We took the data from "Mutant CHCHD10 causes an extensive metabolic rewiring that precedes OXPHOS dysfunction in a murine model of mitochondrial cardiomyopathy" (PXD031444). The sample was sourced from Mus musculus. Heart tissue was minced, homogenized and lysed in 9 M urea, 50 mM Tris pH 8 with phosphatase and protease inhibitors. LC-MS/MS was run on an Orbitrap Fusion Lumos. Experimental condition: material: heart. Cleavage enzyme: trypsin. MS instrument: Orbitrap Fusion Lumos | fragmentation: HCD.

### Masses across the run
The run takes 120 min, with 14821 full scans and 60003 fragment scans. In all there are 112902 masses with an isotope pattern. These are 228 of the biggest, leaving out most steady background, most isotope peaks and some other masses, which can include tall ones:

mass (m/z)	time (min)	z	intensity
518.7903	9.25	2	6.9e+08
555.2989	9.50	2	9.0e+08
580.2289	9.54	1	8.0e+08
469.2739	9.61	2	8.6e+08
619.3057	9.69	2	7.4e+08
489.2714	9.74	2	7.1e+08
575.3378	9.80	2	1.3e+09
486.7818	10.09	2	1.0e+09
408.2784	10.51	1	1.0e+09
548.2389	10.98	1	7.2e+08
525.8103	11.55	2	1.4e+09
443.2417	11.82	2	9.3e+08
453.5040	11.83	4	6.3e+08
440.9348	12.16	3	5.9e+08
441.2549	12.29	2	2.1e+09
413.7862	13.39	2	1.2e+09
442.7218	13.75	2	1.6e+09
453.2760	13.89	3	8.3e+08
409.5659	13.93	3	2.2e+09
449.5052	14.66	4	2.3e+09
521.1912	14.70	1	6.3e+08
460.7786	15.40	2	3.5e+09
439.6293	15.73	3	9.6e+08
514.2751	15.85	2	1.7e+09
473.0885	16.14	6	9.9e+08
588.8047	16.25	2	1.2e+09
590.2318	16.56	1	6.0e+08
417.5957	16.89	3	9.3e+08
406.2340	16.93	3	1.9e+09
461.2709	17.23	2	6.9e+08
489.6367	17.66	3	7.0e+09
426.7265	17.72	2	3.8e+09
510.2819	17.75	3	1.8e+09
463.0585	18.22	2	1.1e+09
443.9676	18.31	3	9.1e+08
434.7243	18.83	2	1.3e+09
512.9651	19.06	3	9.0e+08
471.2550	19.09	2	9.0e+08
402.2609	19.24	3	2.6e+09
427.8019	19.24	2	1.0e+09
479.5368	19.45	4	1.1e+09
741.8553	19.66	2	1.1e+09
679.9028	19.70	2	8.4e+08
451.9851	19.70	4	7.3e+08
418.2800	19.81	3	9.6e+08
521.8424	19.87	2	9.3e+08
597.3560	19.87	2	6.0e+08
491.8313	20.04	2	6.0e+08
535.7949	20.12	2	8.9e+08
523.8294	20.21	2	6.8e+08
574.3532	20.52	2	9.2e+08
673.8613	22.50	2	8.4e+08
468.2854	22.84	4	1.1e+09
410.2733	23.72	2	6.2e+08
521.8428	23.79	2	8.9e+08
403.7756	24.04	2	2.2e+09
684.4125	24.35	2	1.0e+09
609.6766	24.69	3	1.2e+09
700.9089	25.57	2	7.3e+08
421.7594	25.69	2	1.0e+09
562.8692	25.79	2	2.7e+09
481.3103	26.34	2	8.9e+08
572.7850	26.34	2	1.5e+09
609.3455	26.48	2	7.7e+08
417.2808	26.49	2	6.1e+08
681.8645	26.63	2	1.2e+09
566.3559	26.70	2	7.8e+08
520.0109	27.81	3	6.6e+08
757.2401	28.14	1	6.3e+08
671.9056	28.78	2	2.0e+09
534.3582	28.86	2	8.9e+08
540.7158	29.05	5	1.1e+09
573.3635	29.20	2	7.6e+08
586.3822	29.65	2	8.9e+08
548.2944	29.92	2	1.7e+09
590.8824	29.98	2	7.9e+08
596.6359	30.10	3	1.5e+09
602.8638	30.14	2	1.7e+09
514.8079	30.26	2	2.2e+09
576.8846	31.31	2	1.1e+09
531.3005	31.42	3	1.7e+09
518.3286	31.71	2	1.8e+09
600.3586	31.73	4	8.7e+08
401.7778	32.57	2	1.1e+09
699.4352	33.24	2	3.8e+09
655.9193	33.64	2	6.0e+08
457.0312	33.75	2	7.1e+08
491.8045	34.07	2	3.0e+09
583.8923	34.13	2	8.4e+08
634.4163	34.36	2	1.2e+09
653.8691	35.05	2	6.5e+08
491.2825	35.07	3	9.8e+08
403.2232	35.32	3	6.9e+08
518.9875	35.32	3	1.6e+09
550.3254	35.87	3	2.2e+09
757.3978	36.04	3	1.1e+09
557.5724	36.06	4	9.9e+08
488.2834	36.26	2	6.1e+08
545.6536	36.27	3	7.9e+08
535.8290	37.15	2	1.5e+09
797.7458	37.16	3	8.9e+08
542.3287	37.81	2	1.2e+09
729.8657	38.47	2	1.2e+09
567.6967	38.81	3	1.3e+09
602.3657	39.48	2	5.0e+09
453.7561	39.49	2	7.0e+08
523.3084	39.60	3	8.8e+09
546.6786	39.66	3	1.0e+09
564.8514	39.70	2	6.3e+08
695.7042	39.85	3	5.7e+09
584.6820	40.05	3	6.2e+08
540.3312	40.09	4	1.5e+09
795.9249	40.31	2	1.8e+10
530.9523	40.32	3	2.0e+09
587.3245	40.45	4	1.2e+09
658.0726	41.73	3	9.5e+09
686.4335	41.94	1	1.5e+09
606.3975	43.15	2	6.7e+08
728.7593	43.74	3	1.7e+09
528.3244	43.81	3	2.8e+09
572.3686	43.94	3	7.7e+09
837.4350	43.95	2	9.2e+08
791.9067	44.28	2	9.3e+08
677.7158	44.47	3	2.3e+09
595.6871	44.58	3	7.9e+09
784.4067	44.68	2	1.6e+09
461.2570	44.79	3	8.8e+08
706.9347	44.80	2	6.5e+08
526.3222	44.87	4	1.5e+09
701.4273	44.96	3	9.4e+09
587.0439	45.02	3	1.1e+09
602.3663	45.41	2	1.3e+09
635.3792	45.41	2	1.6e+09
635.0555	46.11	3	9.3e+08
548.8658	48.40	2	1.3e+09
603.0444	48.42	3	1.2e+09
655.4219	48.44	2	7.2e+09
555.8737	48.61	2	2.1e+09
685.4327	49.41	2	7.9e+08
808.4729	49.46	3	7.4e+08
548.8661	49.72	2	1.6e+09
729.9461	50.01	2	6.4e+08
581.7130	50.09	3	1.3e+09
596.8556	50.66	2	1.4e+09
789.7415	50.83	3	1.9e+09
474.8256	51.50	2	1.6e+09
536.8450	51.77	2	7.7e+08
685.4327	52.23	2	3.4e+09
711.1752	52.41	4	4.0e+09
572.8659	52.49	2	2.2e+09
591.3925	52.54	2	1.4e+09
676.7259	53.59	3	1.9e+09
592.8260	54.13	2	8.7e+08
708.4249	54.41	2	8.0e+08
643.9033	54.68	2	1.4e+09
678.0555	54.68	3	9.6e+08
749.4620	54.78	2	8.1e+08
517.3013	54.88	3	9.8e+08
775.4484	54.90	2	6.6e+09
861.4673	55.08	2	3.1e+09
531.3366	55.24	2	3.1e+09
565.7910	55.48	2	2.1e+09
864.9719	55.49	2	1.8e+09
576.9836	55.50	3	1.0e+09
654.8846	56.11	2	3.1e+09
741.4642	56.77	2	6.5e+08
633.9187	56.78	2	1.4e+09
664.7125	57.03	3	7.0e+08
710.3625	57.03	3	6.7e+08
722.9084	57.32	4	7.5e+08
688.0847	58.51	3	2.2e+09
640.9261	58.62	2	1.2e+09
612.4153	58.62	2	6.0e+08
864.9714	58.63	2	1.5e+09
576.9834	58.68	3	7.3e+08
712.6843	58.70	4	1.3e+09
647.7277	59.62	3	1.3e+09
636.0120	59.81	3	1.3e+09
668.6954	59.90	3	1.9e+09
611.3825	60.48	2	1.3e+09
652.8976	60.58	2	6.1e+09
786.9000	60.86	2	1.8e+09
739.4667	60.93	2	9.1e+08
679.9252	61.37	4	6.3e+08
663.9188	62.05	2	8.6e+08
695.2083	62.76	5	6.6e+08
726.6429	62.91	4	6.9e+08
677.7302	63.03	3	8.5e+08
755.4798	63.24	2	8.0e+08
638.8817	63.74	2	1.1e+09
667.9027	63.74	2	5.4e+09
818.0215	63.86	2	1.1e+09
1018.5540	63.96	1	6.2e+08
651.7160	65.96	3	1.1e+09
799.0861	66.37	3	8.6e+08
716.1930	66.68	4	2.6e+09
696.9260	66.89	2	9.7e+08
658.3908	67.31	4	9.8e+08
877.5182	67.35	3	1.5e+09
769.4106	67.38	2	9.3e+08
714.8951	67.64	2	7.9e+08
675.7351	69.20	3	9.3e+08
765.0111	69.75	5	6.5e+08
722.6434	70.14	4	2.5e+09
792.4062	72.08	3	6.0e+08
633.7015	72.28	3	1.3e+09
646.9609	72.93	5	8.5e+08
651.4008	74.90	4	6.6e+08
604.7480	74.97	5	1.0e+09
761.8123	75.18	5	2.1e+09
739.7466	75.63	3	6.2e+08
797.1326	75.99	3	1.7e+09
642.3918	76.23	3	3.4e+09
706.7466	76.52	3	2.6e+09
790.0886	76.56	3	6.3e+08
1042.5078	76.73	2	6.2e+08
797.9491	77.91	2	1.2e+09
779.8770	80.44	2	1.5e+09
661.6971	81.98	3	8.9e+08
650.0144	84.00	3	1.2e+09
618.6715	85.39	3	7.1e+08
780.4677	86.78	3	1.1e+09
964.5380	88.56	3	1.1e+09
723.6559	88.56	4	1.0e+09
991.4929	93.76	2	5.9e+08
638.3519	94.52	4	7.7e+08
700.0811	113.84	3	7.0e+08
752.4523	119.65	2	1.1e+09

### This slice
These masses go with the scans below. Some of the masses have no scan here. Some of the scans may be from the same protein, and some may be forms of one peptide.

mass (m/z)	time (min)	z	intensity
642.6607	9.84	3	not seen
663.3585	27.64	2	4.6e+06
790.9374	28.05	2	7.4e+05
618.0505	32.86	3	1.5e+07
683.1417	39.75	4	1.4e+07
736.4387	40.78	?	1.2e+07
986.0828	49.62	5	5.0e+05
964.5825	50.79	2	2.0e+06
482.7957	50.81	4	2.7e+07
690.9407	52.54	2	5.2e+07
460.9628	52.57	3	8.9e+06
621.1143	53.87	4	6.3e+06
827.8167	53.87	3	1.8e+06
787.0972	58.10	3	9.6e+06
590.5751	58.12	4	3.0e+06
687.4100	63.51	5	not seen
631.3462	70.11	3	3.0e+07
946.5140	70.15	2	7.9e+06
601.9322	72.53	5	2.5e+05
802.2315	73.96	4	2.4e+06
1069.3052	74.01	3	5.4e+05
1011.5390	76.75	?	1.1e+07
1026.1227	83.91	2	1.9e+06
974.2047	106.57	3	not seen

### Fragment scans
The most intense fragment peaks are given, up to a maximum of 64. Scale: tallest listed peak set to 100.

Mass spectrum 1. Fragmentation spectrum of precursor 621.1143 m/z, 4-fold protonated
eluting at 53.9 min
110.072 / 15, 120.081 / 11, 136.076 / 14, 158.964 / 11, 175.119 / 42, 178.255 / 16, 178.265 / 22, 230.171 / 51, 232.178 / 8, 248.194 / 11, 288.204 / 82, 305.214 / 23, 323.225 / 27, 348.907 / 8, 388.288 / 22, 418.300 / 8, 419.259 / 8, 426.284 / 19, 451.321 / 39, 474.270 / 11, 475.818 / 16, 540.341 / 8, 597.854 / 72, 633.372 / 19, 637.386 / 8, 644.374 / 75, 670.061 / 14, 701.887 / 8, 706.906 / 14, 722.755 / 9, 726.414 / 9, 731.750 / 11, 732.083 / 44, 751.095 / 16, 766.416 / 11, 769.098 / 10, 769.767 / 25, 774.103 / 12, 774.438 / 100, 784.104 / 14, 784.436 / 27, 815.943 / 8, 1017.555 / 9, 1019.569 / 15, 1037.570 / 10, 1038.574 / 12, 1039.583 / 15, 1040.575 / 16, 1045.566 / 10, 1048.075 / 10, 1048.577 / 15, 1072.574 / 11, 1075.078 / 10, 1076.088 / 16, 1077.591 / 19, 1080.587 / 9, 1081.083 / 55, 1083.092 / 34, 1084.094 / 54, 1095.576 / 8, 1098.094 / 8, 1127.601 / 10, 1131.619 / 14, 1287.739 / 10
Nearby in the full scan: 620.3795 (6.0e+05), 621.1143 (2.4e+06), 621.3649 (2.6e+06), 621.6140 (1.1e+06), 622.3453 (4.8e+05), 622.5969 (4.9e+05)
Ranked matches:
#1 [TMTpro]-NK[TMTpro]VEDAFYK[TMTpro]GELR (confidence 0.99)
Source protein: Mitochondrial transcription rescue factor 1 (Mtres1, Q9CQF4)
Assignments: 175.119 (y1), 288.204 (y2), 474.270 (y4), 1287.739 (y8), 644.374 (y8^2), 701.887 (y9^2), 815.943 (y11^2), 419.259 (b1), 426.284 (b2^2), 475.818 (b3^2), 540.341 (b4^2), 597.854 (b5^2), 633.372 (b6^2), 706.906 (b7^2), 670.061 (b9^3), 732.083 (b11^3), 120.081 (F immonium), 136.076 (Y immonium), 305.214 (cleaved tag)

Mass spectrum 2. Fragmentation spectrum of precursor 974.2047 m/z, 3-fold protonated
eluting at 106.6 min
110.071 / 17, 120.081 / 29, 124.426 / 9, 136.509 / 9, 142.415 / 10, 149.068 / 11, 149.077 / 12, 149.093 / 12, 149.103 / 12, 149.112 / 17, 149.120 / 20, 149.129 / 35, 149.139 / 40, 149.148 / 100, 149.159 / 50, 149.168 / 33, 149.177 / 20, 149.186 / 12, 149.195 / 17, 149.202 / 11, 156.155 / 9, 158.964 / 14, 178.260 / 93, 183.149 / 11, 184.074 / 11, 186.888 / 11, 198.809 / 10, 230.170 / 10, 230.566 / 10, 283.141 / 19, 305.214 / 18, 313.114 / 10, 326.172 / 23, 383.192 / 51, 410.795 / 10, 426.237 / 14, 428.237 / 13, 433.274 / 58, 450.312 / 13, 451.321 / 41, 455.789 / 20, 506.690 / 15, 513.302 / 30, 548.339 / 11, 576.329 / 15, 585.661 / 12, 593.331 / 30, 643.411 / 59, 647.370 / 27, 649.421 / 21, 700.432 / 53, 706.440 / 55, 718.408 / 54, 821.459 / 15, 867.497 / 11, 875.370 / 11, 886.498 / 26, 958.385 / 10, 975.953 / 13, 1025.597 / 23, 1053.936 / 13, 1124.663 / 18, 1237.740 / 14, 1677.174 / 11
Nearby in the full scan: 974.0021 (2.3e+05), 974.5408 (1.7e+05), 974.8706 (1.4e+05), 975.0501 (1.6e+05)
Ranked matches:
#1 [TMTpro]-QPLGPIDVLFLSGGTDGQDGPTK[TMTpro] (confidence 0.90)
Source protein: Glycerate kinase (Glyctk, Q8QZY2)
Assignments: 451.321 (y1), 649.421 (y3), 706.440 (y4), 433.274 (b1), 643.411 (b3), 700.432 (b4), 1025.597 (b7), 1124.663 (b8), 1237.740 (b9), 513.302 (b2-NH3), 326.172 (internal-PID), 383.192 (internal-GPID), 593.331 (internal-PLGPID), 120.081 (F immonium), 305.214 (cleaved tag)

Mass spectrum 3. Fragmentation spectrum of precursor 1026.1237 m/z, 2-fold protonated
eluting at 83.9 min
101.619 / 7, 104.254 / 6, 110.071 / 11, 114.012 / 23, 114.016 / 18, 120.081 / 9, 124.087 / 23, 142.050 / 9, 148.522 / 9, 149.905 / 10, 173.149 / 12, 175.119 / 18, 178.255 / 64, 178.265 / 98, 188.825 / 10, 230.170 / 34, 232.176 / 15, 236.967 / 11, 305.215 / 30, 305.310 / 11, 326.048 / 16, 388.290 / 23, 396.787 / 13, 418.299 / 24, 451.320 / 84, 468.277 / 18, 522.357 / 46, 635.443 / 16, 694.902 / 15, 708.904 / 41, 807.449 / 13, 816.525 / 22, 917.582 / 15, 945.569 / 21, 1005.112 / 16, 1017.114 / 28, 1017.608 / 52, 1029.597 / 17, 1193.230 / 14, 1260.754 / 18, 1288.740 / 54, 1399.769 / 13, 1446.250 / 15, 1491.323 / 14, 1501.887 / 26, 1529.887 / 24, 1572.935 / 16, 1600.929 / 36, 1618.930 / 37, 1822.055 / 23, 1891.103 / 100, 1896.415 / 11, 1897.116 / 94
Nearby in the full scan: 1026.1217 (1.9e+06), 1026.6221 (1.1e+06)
Ranked matches:
#1 [TMTpro]-IRLEETLEQLAK[TMTpro] (confidence 0.99)
Source protein: Oxysterol-binding protein 1 (Osbp, Q3B7Z2)
Assignments: 451.320 (y1), 522.357 (y2), 635.443 (y3), 418.299 (b1), 816.525 (b4), 945.569 (b5), 1288.740 (b8), 708.904 (b9^2), 1529.887 (b10), 1600.929 (b11), 1029.597 (b6-NH3), 1399.769 (b9-NH3), 1260.754 (a8), 1501.887 (a10), 1572.935 (a11), 1017.114 (precursor-H2O^2), 1017.608 (precursor-NH3^2), 305.215 (cleaved tag)

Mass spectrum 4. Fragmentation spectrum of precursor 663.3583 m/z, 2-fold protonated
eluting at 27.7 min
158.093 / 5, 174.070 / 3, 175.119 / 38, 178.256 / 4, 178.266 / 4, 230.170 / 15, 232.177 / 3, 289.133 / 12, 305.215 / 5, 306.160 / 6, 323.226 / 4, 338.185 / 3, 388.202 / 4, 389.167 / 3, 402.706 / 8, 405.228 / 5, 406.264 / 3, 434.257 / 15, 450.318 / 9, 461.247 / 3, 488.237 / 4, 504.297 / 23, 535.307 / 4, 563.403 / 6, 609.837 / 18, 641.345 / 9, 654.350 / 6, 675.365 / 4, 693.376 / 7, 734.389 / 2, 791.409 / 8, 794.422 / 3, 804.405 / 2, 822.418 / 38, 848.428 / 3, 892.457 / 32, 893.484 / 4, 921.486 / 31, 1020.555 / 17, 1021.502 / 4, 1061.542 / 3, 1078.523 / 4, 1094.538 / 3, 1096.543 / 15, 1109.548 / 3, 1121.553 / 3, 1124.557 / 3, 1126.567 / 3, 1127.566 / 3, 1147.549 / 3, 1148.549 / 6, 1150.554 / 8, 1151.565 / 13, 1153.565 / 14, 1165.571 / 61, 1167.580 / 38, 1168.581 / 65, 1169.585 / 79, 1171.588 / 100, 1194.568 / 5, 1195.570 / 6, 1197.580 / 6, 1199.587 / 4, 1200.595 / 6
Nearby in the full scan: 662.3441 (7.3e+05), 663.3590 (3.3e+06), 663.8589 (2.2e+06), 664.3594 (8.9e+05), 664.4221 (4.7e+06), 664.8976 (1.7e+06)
Ranked matches:
#1 [TMTpro]-ETGTEVVMR (confidence 0.99)
Source protein: Mitochondrial transcription rescue factor 1 (Mtres1, Q9CQF4)
Assignments: 175.119 (y1), 306.160 (y2), 405.228 (y3), 504.297 (y4), 734.389 (y6), 791.409 (y7), 892.457 (y8), 434.257 (b1), 535.307 (b2), 693.376 (b4), 822.418 (b5), 921.486 (b6), 1020.555 (b7), 158.093 (y1-NH3), 289.133 (y2-NH3), 388.202 (y3-NH3), 675.365 (b4-H2O), 804.405 (b5-H2O), 406.264 (a1), 794.422 (a5), 654.350 (precursor-H2O^2), 389.167 (internal-TGTE), 305.215 (cleaved tag)

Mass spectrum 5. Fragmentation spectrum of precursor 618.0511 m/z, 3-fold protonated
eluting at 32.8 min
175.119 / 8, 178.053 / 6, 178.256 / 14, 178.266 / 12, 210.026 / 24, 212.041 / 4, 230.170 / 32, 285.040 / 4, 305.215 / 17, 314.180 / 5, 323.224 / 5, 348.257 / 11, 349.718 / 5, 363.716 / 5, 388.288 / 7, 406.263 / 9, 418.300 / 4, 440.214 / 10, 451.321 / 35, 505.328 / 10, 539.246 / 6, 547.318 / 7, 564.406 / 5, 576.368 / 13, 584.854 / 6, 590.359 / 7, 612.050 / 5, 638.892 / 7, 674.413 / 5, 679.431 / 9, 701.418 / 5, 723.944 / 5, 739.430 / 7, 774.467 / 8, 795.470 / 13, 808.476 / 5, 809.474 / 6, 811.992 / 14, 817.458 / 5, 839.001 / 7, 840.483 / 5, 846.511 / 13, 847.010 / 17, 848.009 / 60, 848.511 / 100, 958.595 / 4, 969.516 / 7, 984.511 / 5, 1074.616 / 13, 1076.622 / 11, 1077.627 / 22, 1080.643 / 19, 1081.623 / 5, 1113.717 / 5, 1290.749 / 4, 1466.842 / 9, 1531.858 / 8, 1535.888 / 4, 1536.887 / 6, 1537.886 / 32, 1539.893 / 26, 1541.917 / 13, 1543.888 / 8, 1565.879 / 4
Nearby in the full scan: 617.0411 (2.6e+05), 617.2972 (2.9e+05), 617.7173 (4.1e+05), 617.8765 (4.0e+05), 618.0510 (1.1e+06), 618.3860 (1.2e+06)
Ranked matches:
#1 [TMTpro]-TVAYTEK[TMTpro]K[TMTpro] (confidence 0.99)
Source protein: Protein disulfide-isomerase A3 (Pdia3, P27773)
Assignments: 451.321 (y1), 1113.717 (y4), 638.892 (y5^2), 674.413 (y6^2), 723.944 (y7^2), 406.263 (b1), 505.328 (b2), 576.368 (b3), 739.430 (b4), 840.483 (b5), 969.516 (b6), 701.418 (b7^2), 612.050 (precursor-H2O^3), 305.215 (cleaved tag)

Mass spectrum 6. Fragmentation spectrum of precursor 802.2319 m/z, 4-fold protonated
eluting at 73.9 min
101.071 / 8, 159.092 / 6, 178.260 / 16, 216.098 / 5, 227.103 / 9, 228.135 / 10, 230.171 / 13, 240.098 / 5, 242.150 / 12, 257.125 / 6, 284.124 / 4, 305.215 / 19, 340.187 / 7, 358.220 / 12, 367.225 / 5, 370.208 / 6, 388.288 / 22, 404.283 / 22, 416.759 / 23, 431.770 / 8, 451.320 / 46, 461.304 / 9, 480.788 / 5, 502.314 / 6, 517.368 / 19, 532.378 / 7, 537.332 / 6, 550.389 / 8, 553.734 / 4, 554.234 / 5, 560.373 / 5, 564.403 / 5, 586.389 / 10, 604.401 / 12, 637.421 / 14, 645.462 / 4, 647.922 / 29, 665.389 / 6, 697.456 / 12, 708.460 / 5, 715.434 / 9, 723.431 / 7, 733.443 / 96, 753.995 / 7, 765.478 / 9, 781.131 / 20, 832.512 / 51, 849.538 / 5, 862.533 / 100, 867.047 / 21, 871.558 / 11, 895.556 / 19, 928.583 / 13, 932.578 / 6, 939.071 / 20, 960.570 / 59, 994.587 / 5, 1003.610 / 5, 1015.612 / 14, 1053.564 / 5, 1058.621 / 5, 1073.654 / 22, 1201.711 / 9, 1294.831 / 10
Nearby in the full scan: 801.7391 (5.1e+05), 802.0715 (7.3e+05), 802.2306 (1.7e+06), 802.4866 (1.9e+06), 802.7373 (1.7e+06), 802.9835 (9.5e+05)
Ranked matches:
#1 [TMTpro]-VLSEVQLQQSGPELVK[TMTpro]PGASVK[TMTpro] (confidence 0.99)
Source protein: Immunoglobulin heavy variable V1-18 (Ighv1-18, A0A0A6YXN4)
Assignments: 451.320 (y1), 550.389 (y2), 637.421 (y3), 708.460 (y4), 765.478 (y5), 862.533 (y6), 431.770 (y6^2), 1294.831 (y7), 647.922 (y7^2), 697.456 (y8^2), 753.995 (y9^2), 867.047 (y11^2), 895.556 (y12^2), 939.071 (y13^2), 404.283 (b1), 517.368 (b2), 604.401 (b3), 733.443 (b4), 832.512 (b5), 960.570 (b6), 1073.654 (b7), 1201.711 (b8), 532.378 (y2-H2O), 994.587 (y14-NH3^2), 1058.621 (y15-NH3^2), 586.389 (b3-H2O), 715.434 (b4-H2O), 932.578 (a6), 216.098 (internal-QS), 227.103 (internal-PE), 228.135 (internal-VQ), 242.150 (internal-QL), 257.125 (internal-QQ), 284.124 (internal-GPE), 340.187 (internal-PEL), 370.208 (internal-QLQ), 645.462 (internal-LVK[TMTpro]), 871.558 (internal-PELVK[TMTpro]), 101.071 (Q immonium), 305.215 (cleaved tag)

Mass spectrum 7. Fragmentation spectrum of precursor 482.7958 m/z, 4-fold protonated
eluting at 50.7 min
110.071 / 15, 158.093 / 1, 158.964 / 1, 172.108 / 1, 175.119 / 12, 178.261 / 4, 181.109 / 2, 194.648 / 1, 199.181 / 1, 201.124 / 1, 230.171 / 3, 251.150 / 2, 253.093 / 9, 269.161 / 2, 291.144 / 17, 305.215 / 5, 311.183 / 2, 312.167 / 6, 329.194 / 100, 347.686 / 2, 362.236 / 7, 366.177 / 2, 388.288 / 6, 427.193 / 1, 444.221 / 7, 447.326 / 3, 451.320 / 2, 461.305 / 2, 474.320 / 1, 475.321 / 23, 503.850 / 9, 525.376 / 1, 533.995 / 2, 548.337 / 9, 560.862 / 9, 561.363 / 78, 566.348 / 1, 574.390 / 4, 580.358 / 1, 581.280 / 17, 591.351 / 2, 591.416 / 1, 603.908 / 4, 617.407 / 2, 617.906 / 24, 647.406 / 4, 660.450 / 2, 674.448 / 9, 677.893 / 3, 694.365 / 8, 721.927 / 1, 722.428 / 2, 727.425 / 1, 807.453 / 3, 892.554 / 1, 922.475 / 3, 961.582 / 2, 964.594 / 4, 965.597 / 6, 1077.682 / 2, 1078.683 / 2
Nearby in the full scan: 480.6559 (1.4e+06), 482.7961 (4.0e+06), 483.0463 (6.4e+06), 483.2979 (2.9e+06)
Ranked matches:
#1 [TMTpro]-GIVK[TMTpro]DIIHDPGR (confidence 0.99)
Source protein: Large ribosomal subunit protein uL2 (Rpl8, P62918)
Assignments: 175.119 (y1), 329.194 (y3), 444.221 (y4), 581.280 (y5), 291.144 (y5^2), 694.365 (y6), 347.686 (y6^2), 807.453 (y7), 922.475 (y8), 677.893 (y9^2), 727.425 (y10^2), 362.236 (b1), 475.321 (b2), 574.390 (b3), 503.850 (b4^2), 561.363 (b5^2), 617.906 (b6^2), 674.448 (b7^2), 533.995 (b9^3), 566.348 (b10^3), 158.093 (y1-NH3), 311.183 (y3-H2O), 312.167 (y3-NH3), 427.193 (y4-NH3), 447.326 (a2), 251.150 (internal-IH), 253.093 (internal-HD), 366.177 (internal-IHD), 548.337 (internal-K[TMTpro]D), 647.406 (internal-VK[TMTpro]D), 110.071 (H immonium), 305.215 (cleaved tag)

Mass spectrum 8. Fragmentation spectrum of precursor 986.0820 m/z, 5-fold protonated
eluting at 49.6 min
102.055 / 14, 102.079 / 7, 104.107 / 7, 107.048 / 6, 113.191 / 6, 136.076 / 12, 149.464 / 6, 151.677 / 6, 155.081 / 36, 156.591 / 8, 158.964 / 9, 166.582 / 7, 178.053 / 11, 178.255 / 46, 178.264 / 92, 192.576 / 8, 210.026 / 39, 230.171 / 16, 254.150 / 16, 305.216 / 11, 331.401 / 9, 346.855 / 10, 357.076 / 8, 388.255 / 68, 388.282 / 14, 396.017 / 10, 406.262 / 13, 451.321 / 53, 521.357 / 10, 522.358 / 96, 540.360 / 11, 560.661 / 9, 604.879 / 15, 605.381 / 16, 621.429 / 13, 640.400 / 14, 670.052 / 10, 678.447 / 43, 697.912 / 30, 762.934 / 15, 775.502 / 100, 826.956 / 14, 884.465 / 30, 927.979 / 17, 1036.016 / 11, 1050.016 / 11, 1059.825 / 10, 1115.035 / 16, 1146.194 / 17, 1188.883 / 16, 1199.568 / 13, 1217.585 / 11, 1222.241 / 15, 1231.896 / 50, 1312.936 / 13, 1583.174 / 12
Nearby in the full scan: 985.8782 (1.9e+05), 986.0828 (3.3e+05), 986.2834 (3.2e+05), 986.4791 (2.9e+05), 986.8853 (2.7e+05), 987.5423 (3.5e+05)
Ranked matches:
#1 [TMTpro]-TLQK[TMTpro]EADEEDSDEETSYPERSEQEEELESEPGVAK[TMTpro] selected as M+1 (confidence 0.90)
Source protein: Mitochondrial transcription rescue factor 1 (Mtres1, Q9CQF4)
Assignments: 451.321 (y1), 522.358 (y2), 621.429 (y3), 678.447 (y4), 775.502 (y5), 388.255 (y5^2), 406.262 (b1), 540.360 (b4^2), 604.879 (b5^2), 640.400 (b6^2), 697.912 (b7^2), 826.956 (b9^2), 884.465 (b10^2), 927.979 (b11^2), 1050.016 (b13^2), 1059.825 (b22^3), 1199.568 (b16-H2O^2), 155.081 (internal-PG), 254.150 (internal-PGV), 102.055 (E immonium), 136.076 (Y immonium), 305.216 (cleaved tag), 605.381 (b5^2+i)

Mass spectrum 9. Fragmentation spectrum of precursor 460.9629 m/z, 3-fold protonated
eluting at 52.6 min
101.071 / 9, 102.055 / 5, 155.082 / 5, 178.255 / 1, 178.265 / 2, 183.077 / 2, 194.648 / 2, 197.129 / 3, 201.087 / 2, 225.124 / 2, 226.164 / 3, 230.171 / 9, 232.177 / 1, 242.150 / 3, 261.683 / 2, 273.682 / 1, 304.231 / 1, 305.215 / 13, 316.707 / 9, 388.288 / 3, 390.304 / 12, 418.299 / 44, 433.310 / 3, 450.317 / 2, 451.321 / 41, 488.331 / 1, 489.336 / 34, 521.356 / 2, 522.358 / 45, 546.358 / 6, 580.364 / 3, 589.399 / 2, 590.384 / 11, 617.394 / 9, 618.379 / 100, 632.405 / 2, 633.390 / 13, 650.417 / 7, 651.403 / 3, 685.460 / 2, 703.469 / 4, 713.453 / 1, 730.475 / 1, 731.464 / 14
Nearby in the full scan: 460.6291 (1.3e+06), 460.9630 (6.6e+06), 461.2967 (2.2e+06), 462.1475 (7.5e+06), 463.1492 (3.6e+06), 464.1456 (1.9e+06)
Ranked matches:
#1 [TMTpro]-LAELQAK[TMTpro] (confidence 0.99)
Source protein: Programmed cell death protein 5 (Pdcd5, P56812)
Assignments: 451.321 (y1), 226.164 (y1^2), 522.358 (y2), 261.683 (y2^2), 650.417 (y3), 418.299 (b1), 489.336 (b2), 618.379 (b3), 731.464 (b4), 433.310 (y1-H2O), 632.405 (y3-H2O), 633.390 (y3-NH3), 713.453 (b4-H2O), 390.304 (a1), 590.384 (a3), 703.469 (a4), 183.077 (internal-AE-H2O), 201.087 (internal-AE), 242.150 (internal-LQ), 101.071 (Q immonium), 102.055 (E immonium), 305.215 (cleaved tag)

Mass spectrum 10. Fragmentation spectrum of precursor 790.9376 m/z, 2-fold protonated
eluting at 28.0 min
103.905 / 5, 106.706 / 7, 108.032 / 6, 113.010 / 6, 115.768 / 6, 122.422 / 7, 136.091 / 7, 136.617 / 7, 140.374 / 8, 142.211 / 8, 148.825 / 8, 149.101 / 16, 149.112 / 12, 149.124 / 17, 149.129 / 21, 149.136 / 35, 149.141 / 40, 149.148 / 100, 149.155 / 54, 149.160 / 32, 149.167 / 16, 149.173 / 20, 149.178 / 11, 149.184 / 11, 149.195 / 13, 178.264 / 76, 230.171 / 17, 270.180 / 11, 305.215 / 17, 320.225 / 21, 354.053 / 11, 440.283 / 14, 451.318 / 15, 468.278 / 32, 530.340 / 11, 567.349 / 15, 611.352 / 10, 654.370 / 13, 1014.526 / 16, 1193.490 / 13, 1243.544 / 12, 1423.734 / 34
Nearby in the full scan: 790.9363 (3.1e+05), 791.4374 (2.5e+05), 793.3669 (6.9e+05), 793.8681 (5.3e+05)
Ranked matches:
#1 [TMTpro]-YVSTTNC[Carbamidomethyl]K[TMTpro] (confidence 0.90)
Source protein: Lysyl oxidase homolog 1 (Loxl1, P97873)
Assignments: 451.318 (y1), 611.352 (y2), 1014.526 (y6), 468.278 (b1), 567.349 (b2), 654.370 (b3), 440.283 (a1), 305.215 (cleaved tag)

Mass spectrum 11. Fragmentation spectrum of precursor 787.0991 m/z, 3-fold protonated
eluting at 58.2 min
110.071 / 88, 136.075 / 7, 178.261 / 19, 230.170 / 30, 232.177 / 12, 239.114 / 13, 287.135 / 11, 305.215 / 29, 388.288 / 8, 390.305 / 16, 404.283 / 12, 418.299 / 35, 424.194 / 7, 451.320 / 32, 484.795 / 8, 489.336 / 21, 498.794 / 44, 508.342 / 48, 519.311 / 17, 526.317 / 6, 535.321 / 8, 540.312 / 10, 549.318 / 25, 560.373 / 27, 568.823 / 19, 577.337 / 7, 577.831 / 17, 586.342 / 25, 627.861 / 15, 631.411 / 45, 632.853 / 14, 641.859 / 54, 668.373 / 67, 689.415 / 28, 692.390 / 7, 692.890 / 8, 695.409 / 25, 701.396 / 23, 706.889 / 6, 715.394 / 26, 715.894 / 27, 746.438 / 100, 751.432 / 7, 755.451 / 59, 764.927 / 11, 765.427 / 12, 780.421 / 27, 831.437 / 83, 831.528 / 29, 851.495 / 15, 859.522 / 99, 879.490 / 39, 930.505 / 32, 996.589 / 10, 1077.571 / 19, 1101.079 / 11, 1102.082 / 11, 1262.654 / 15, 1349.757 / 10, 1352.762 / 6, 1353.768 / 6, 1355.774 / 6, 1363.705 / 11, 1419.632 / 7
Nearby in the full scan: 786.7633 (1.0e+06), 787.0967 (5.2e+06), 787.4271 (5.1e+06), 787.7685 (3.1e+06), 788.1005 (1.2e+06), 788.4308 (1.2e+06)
Ranked matches:
#1 [TMTpro]-IAAEGIHTGQFVYC[Carbamidomethyl]GK[TMTpro] (confidence 0.99)
Source protein: Large ribosomal subunit protein uL2 (Rpl8, P62918)
Assignments: 451.320 (y1), 508.342 (y2), 668.373 (y3), 831.437 (y4), 930.505 (y5), 1077.571 (y6), 1262.654 (y8), 1363.705 (y9), 418.299 (b1), 489.336 (b2), 560.373 (b3), 689.415 (b4), 746.438 (b5), 859.522 (b6), 996.589 (b7), 498.794 (b7^2), 549.318 (b8^2), 577.831 (b9^2), 641.859 (b10^2), 715.394 (b11^2), 764.927 (b12^2), 540.312 (b8-H2O^2), 568.823 (b9-H2O^2), 632.853 (b10-H2O^2), 390.305 (a1), 831.528 (a6), 239.114 (internal-HT), 287.135 (internal-TGQ), 424.194 (internal-HTGQ), 110.071 (H immonium), 136.075 (Y immonium), 305.215 (cleaved tag), 715.894 (b11^2+i), 765.427 (b12^2+i)

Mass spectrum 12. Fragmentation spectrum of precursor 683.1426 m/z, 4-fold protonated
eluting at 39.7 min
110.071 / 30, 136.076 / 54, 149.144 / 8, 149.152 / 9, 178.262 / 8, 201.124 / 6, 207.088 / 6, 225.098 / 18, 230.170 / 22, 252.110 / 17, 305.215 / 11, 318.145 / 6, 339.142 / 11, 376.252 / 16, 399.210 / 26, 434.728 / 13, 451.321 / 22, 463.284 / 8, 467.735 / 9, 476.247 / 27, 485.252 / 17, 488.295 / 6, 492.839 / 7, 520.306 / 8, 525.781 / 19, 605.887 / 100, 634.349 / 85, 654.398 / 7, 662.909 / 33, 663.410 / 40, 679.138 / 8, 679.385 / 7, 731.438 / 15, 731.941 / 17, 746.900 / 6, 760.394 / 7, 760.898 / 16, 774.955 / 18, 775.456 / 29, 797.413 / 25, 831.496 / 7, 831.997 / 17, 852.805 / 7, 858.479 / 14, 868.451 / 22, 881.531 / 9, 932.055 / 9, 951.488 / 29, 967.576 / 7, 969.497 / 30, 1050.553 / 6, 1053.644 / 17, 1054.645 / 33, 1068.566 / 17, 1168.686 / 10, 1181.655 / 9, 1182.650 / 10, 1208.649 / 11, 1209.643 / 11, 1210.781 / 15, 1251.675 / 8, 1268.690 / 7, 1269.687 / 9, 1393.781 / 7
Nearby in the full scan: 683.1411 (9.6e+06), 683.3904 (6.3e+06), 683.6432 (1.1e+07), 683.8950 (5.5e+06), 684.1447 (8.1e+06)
Ranked matches:
#1 [TMTpro]-ASGNYATVISHNPETK[TMTpro]K[TMTpro] (confidence 0.99)
Source protein: Large ribosomal subunit protein uL2 (Rpl8, P62918)
Assignments: 451.321 (y1), 492.839 (y3^2), 605.887 (y5^2), 662.909 (y6^2), 731.438 (y7^2), 774.955 (y8^2), 831.496 (y9^2), 376.252 (b1), 463.284 (b2), 520.306 (b3), 634.349 (b4), 797.413 (b5), 868.451 (b6), 969.497 (b7), 1068.566 (b8), 1181.655 (b9), 1268.690 (b10), 760.394 (b12^2), 654.398 (y6-NH3^2), 951.488 (b7-H2O), 1050.553 (b8-H2O), 201.124 (internal-TV), 207.088 (internal-SH-H2O), 225.098 (internal-SH), 252.110 (internal-HN), 339.142 (internal-SHN), 110.071 (H immonium), 136.076 (Y immonium), 305.215 (cleaved tag), 663.410 (y6^2+i), 731.941 (y7^2+i), 775.456 (y8^2+i), 1182.650 (b9+i), 1269.687 (b10+i)

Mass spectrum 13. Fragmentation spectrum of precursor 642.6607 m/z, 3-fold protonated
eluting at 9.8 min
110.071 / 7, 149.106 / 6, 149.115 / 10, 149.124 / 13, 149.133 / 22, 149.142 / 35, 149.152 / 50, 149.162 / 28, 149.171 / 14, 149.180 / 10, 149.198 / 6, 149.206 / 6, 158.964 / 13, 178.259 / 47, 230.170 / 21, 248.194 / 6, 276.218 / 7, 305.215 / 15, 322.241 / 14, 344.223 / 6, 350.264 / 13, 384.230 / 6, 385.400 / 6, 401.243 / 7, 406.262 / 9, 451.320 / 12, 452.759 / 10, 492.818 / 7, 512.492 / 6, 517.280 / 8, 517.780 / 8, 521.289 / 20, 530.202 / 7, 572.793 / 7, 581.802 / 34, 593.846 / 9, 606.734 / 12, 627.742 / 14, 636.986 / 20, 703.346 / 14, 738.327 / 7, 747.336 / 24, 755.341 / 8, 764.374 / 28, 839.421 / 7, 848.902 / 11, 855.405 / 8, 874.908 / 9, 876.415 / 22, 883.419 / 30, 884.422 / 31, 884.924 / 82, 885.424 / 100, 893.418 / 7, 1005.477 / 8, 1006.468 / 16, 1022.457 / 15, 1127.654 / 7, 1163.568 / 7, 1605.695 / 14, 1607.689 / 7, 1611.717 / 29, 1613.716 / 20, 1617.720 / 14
Ranked matches:
#1 [TMTpro]-TDQDEEHC[Carbamidomethyl]RK[TMTpro] (confidence 0.99)
Source protein: Proteasomal ubiquitin receptor ADRM1 (Adrm1, Q9JKV1)
Assignments: 451.320 (y1), 384.230 (y3^2), 452.759 (y4^2), 517.280 (y5^2), 581.802 (y6^2), 703.346 (y8^2), 406.262 (b1), 521.289 (b2), 764.374 (b4), 893.418 (b5), 1022.457 (b6), 738.327 (b9^2), 572.793 (y6-H2O^2), 636.986 (precursor-NH3^3), 110.071 (H immonium), 305.215 (cleaved tag), 517.780 (y5^2+i)

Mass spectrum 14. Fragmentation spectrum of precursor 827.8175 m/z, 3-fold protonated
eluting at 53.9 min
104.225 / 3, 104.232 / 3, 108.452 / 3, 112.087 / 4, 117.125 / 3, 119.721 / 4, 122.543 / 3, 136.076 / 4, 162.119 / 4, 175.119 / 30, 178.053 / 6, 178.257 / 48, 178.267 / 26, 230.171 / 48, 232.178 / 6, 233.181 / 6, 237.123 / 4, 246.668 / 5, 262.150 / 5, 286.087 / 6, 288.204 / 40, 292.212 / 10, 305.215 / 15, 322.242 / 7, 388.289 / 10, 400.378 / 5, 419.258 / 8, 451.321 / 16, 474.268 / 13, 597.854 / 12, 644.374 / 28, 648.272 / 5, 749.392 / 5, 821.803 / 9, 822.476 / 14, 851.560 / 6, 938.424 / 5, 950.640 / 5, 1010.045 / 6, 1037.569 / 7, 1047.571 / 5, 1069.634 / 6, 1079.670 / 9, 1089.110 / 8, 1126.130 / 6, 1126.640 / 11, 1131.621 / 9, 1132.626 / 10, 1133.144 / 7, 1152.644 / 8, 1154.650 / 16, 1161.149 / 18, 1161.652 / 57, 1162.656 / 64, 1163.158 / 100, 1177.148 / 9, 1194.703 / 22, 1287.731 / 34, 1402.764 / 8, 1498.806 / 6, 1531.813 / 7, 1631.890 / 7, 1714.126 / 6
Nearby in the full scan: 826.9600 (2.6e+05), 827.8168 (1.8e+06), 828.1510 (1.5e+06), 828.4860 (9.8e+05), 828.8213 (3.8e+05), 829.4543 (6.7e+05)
Same neutral mass as scan 1, in a different charge state and at about the same time. Shared peaks include that scan's b1, b5^2, y1, y2, y4, y8 and y8^2.
Ranked matches:
#1 [TMTpro]-NK[TMTpro]VEDAFYK[TMTpro]GELR (confidence 0.99)
Source protein: Mitochondrial transcription rescue factor 1 (Mtres1, Q9CQF4)
Assignments: 175.119 (y1), 288.204 (y2), 474.268 (y4), 1069.634 (y6), 1287.731 (y8), 644.374 (y8^2), 1402.764 (y9), 1531.813 (y10), 419.258 (b1), 851.560 (b2), 1079.670 (b4), 1194.703 (b5), 597.854 (b5^2), 1089.110 (b11-NH3^2), 112.087 (R-NH3 immonium), 136.076 (Y immonium), 305.215 (cleaved tag)

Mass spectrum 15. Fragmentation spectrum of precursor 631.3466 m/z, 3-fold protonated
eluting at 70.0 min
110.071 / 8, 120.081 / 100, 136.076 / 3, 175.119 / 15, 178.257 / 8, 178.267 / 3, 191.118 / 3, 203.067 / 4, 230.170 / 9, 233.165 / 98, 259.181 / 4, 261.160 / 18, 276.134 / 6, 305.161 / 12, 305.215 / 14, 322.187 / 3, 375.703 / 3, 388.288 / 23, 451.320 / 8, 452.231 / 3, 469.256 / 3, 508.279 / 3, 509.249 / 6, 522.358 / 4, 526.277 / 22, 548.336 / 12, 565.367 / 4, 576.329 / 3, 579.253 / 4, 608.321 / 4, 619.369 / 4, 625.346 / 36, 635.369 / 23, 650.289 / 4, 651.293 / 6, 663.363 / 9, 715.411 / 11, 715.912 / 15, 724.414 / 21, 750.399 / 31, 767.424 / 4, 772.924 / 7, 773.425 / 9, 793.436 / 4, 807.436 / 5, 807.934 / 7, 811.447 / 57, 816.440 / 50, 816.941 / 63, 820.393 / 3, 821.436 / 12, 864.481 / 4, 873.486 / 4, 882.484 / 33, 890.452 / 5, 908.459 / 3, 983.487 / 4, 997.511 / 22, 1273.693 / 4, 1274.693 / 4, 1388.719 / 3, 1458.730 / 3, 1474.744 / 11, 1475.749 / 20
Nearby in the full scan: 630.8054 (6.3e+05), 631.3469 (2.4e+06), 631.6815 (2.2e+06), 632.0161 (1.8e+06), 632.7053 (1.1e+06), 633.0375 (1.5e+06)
Ranked matches:
#1 FISDK[TMTpro]DASVVGFFR (confidence 0.99)
Source protein: Protein disulfide-isomerase A3 (Pdia3, P27773)
Assignments: 175.119 (y1), 322.187 (y2), 469.256 (y3), 526.277 (y4), 625.346 (y5), 724.414 (y6), 811.447 (y7), 882.484 (y8), 997.511 (y9), 715.411 (y10^2), 772.924 (y11^2), 816.440 (y12^2), 261.160 (b2), 305.161 (y2-NH3), 452.231 (y3-NH3), 509.249 (y4-NH3), 608.321 (y5-NH3), 793.436 (y7-H2O), 864.481 (y8-H2O), 807.436 (y12-H2O^2), 807.934 (y12-NH3^2), 233.165 (a2), 203.067 (internal-SD), 548.336 (internal-DK[TMTpro]), 619.369 (internal-K[TMTpro]DA), 635.369 (internal-SDK[TMTpro]), 663.363 (internal-DK[TMTpro]D), 750.399 (internal-SDK[TMTpro]D), 120.081 (F immonium), 305.215 (cleaved tag), 715.912 (y10^2+i), 773.425 (y11^2+i), 816.941 (y12^2+i)

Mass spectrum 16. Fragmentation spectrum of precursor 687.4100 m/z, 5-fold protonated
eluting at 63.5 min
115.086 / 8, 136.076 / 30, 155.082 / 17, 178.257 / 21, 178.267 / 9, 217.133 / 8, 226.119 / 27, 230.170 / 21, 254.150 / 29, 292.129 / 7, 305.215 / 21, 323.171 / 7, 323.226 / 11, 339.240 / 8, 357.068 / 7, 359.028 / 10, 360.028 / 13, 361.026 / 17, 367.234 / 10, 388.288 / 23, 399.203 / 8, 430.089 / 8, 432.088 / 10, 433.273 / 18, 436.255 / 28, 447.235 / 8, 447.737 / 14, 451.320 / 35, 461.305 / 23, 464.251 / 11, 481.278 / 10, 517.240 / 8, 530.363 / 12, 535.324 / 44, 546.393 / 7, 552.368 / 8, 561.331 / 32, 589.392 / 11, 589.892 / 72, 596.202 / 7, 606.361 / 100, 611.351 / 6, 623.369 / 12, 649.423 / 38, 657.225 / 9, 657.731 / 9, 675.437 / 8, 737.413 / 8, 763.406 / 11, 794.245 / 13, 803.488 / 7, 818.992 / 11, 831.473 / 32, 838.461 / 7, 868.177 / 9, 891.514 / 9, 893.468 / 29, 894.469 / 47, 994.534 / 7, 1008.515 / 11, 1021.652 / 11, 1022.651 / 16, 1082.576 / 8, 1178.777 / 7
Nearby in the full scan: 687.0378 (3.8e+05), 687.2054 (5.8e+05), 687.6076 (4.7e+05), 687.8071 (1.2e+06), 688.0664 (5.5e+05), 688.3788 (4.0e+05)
Ranked matches:
#1 [TMTpro]-MVAPQYQELK[TMTpro]SEEIPK[TMTpro]PTK[TMTpro] (confidence 0.90)
Source protein: Pirin (Pir, Q9D711)
Assignments: 451.320 (y1), 552.368 (y2), 649.423 (y3), 1178.777 (y5), 589.892 (y5^2), 818.992 (y9^2), 868.177 (y14^3), 436.255 (b1), 535.324 (b2), 606.361 (b3), 831.473 (b5), 994.534 (b6), 517.240 (internal-PQYQ), 675.437 (internal-ELK[TMTpro]), 136.076 (Y immonium), 305.215 (cleaved tag)

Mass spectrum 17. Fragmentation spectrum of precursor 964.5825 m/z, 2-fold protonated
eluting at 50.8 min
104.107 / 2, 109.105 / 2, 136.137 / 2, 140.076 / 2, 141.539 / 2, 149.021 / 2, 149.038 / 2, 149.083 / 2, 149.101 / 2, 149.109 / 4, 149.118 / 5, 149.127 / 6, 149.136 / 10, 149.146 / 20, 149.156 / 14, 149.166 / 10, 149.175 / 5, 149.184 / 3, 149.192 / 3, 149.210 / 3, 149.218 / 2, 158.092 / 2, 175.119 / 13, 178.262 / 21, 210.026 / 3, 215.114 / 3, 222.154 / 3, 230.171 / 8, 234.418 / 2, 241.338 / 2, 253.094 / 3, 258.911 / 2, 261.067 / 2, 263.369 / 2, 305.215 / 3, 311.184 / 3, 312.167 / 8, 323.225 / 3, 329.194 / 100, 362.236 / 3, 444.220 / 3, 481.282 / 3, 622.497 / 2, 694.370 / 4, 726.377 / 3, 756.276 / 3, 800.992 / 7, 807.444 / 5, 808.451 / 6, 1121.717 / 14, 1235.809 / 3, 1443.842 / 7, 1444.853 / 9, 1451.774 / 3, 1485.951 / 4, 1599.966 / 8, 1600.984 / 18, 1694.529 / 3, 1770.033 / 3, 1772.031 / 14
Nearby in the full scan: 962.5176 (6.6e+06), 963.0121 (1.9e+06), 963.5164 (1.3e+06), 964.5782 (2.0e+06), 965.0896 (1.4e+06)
Same neutral mass as scan 7, in a different charge state and at about the same time. The peaks in common include scan 7's b1, y1, y3, y4, y6 and y7.
Ranked matches:
#1 [TMTpro]-GIVK[TMTpro]DIIHDPGR (confidence 0.99)
Source protein: Large ribosomal subunit protein uL2 (Rpl8, P62918)
Assignments: 175.119 (y1), 329.194 (y3), 444.220 (y4), 694.370 (y6), 807.444 (y7), 362.236 (b1), 1121.717 (b5), 1599.966 (b9), 158.092 (y1-NH3), 215.114 (y2-NH3), 311.184 (y3-H2O), 312.167 (y3-NH3), 305.215 (cleaved tag)

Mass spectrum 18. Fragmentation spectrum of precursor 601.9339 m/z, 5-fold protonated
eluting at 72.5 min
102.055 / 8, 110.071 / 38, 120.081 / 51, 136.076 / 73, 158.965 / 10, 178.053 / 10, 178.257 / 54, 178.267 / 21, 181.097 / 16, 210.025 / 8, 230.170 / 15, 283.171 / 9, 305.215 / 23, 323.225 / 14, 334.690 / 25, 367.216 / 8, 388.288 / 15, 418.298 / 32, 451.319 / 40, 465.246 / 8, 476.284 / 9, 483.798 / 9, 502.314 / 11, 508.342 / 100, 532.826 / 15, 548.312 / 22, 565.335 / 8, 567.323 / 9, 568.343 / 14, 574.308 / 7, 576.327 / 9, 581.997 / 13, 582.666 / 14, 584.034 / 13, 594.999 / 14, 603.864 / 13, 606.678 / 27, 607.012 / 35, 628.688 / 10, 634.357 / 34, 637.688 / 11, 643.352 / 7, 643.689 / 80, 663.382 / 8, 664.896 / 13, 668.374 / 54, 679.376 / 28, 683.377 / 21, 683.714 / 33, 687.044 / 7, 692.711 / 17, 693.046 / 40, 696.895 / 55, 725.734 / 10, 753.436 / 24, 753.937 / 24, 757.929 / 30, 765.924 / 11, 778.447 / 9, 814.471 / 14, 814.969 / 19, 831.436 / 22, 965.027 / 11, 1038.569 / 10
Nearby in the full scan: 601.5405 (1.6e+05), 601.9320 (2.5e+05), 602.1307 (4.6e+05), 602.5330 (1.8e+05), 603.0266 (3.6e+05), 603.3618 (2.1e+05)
Relative to scan 11, this peptide measures about 646.36 Da heavier. Shared peaks include that scan's y1, y2, y3 and y4. Moved by the same mass, divided by the ion's charge: scan 11's b10^2 to 965.027 (b15^2 here), b11^2 to 1038.569 (b16^2 here).
Ranked matches:
#1 [TMTpro]-RTELFIAAEGIHTGQFVYC[Carbamidomethyl]GK[TMTpro] (confidence 0.90)
Source protein: Large ribosomal subunit protein uL2 (Rpl8, P62918)
Assignments: 451.319 (y1), 508.342 (y2), 668.374 (y3), 334.690 (y3^2), 831.436 (y4), 476.284 (b5^2), 532.826 (b6^2), 568.343 (b7^2), 603.864 (b8^2), 696.895 (b10^2), 753.436 (b11^2), 548.312 (b12^3), 581.997 (b13^3), 965.027 (b15^2), 643.689 (b15^3), 1038.569 (b16^2), 692.711 (b16^3), 725.734 (b17^3), 102.055 (E immonium), 110.071 (H immonium), 120.081 (F immonium), 136.076 (Y immonium), 305.215 (cleaved tag), 693.046 (b16^3+i), 753.937 (b11^2+i)

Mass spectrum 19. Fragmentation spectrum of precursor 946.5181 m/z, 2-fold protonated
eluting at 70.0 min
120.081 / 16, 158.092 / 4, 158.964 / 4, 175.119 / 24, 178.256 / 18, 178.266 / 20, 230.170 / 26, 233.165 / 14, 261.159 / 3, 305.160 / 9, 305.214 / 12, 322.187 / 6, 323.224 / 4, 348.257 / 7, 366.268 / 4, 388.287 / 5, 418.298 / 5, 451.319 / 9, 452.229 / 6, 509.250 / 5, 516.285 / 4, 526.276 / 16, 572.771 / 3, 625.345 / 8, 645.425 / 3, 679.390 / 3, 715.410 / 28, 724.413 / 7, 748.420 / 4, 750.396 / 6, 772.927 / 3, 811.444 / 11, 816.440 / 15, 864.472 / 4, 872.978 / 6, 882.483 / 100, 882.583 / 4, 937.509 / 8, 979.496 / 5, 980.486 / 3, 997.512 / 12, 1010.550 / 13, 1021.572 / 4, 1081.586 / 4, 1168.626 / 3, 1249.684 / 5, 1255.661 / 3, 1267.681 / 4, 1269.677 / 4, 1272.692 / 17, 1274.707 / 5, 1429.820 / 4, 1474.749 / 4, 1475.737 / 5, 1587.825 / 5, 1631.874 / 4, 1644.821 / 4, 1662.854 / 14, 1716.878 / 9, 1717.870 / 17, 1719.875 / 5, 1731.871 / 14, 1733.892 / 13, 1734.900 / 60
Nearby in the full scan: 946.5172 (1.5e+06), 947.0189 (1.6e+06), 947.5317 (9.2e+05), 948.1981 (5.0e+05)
Same neutral mass as scan 15, at another charge and at about the same time. The peaks in common include scan 15's y5, y6, y7, y8, y9, y10^2, y11^2 and y12^2.
Ranked matches:
#1 FISDK[TMTpro]DASVVGFFR (confidence 0.99)
Source protein: Protein disulfide-isomerase A3 (Pdia3, P27773)
Assignments: 175.119 (y1), 322.187 (y2), 526.276 (y4), 625.345 (y5), 724.413 (y6), 811.444 (y7), 882.483 (y8), 997.512 (y9), 1429.820 (y10), 715.410 (y10^2), 772.927 (y11^2), 1631.874 (y12), 816.440 (y12^2), 872.978 (y13^2), 261.159 (b2), 1010.550 (b6), 1081.586 (b7), 1168.626 (b8), 1267.681 (b9), 158.092 (y1-NH3), 305.160 (y2-NH3), 452.229 (y3-NH3), 509.250 (y4-NH3), 864.472 (y8-H2O), 979.496 (y9-H2O), 980.486 (y9-NH3), 1249.684 (b9-H2O), 233.165 (a2), 937.509 (precursor-H2O^2), 750.396 (internal-SDK[TMTpro]D), 120.081 (F immonium), 305.214 (cleaved tag)

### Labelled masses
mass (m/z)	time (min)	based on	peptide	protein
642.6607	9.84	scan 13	[TMTpro]-TDQDEEHC[Carbamidomethyl]RK[TMTpro]	Adrm1
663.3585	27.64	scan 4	[TMTpro]-ETGTEVVMR	Mtres1
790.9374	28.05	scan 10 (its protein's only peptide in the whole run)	[TMTpro]-YVSTTNC[Carbamidomethyl]K[TMTpro]	Loxl1 (rests on one peptide)
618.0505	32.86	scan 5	[TMTpro]-TVAYTEK[TMTpro]K[TMTpro]	Pdia3
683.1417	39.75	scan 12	[TMTpro]-ASGNYATVISHNPETK[TMTpro]K[TMTpro]	Rpl8
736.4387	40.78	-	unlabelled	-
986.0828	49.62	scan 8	[TMTpro]-TLQK[TMTpro]EADEEDSDEETSYPERSEQEEELESEPGVAK[TMTpro] selected as M+1	Mtres1
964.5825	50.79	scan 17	[TMTpro]-GIVK[TMTpro]DIIHDPGR	Rpl8
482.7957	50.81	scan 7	[TMTpro]-GIVK[TMTpro]DIIHDPGR	Rpl8
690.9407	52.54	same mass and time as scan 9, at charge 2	[TMTpro]-LAELQAK[TMTpro]	Pdcd5
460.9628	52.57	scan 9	[TMTpro]-LAELQAK[TMTpro]	Pdcd5
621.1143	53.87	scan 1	[TMTpro]-NK[TMTpro]VEDAFYK[TMTpro]GELR	Mtres1
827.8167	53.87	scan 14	[TMTpro]-NK[TMTpro]VEDAFYK[TMTpro]GELR	Mtres1
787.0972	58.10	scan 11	[TMTpro]-IAAEGIHTGQFVYC[Carbamidomethyl]GK[TMTpro]	Rpl8
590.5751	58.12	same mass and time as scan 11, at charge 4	[TMTpro]-IAAEGIHTGQFVYC[Carbamidomethyl]GK[TMTpro]	Rpl8
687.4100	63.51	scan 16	[TMTpro]-MVAPQYQELK[TMTpro]SEEIPK[TMTpro]PTK[TMTpro]	Pir
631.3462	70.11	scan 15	FISDK[TMTpro]DASVVGFFR	Pdia3
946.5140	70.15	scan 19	FISDK[TMTpro]DASVVGFFR	Pdia3
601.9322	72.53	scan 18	[TMTpro]-RTELFIAAEGIHTGQFVYC[Carbamidomethyl]GK[TMTpro]	Rpl8
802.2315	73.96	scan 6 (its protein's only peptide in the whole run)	[TMTpro]-VLSEVQLQQSGPELVK[TMTpro]PGASVK[TMTpro]	Ighv1-18 (rests on one peptide)
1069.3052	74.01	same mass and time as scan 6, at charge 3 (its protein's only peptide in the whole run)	[TMTpro]-VLSEVQLQQSGPELVK[TMTpro]PGASVK[TMTpro]	Ighv1-18 (rests on one peptide)
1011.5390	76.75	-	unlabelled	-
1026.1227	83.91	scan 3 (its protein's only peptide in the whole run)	[TMTpro]-IRLEETLEQLAK[TMTpro]	Osbp (rests on one peptide)
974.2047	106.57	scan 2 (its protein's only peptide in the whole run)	[TMTpro]-QPLGPIDVLFLSGGTDGQDGPTK[TMTpro]	Glyctk (rests on one peptide)

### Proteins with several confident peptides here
- Scans 1, 4, 8 and 14: 3 peptides of Mitochondrial transcription rescue factor 1 (Mtres1, Q9CQF4). These scans cover residues 96-130, 157-169 and 197-205 of its 240 residues.
- Scans 5, 15 and 19: 2 peptides of Protein disulfide-isomerase A3 (Pdia3, P27773). These scans cover residues 148-161 and 219-226 of its 505 residues.
- Scans 7, 11, 12, 17 and 18: 4 peptides of Large ribosomal subunit protein uL2 (Rpl8, P62918). These scans cover residues 43-54, 72-92 and 129-145 of its 257 residues.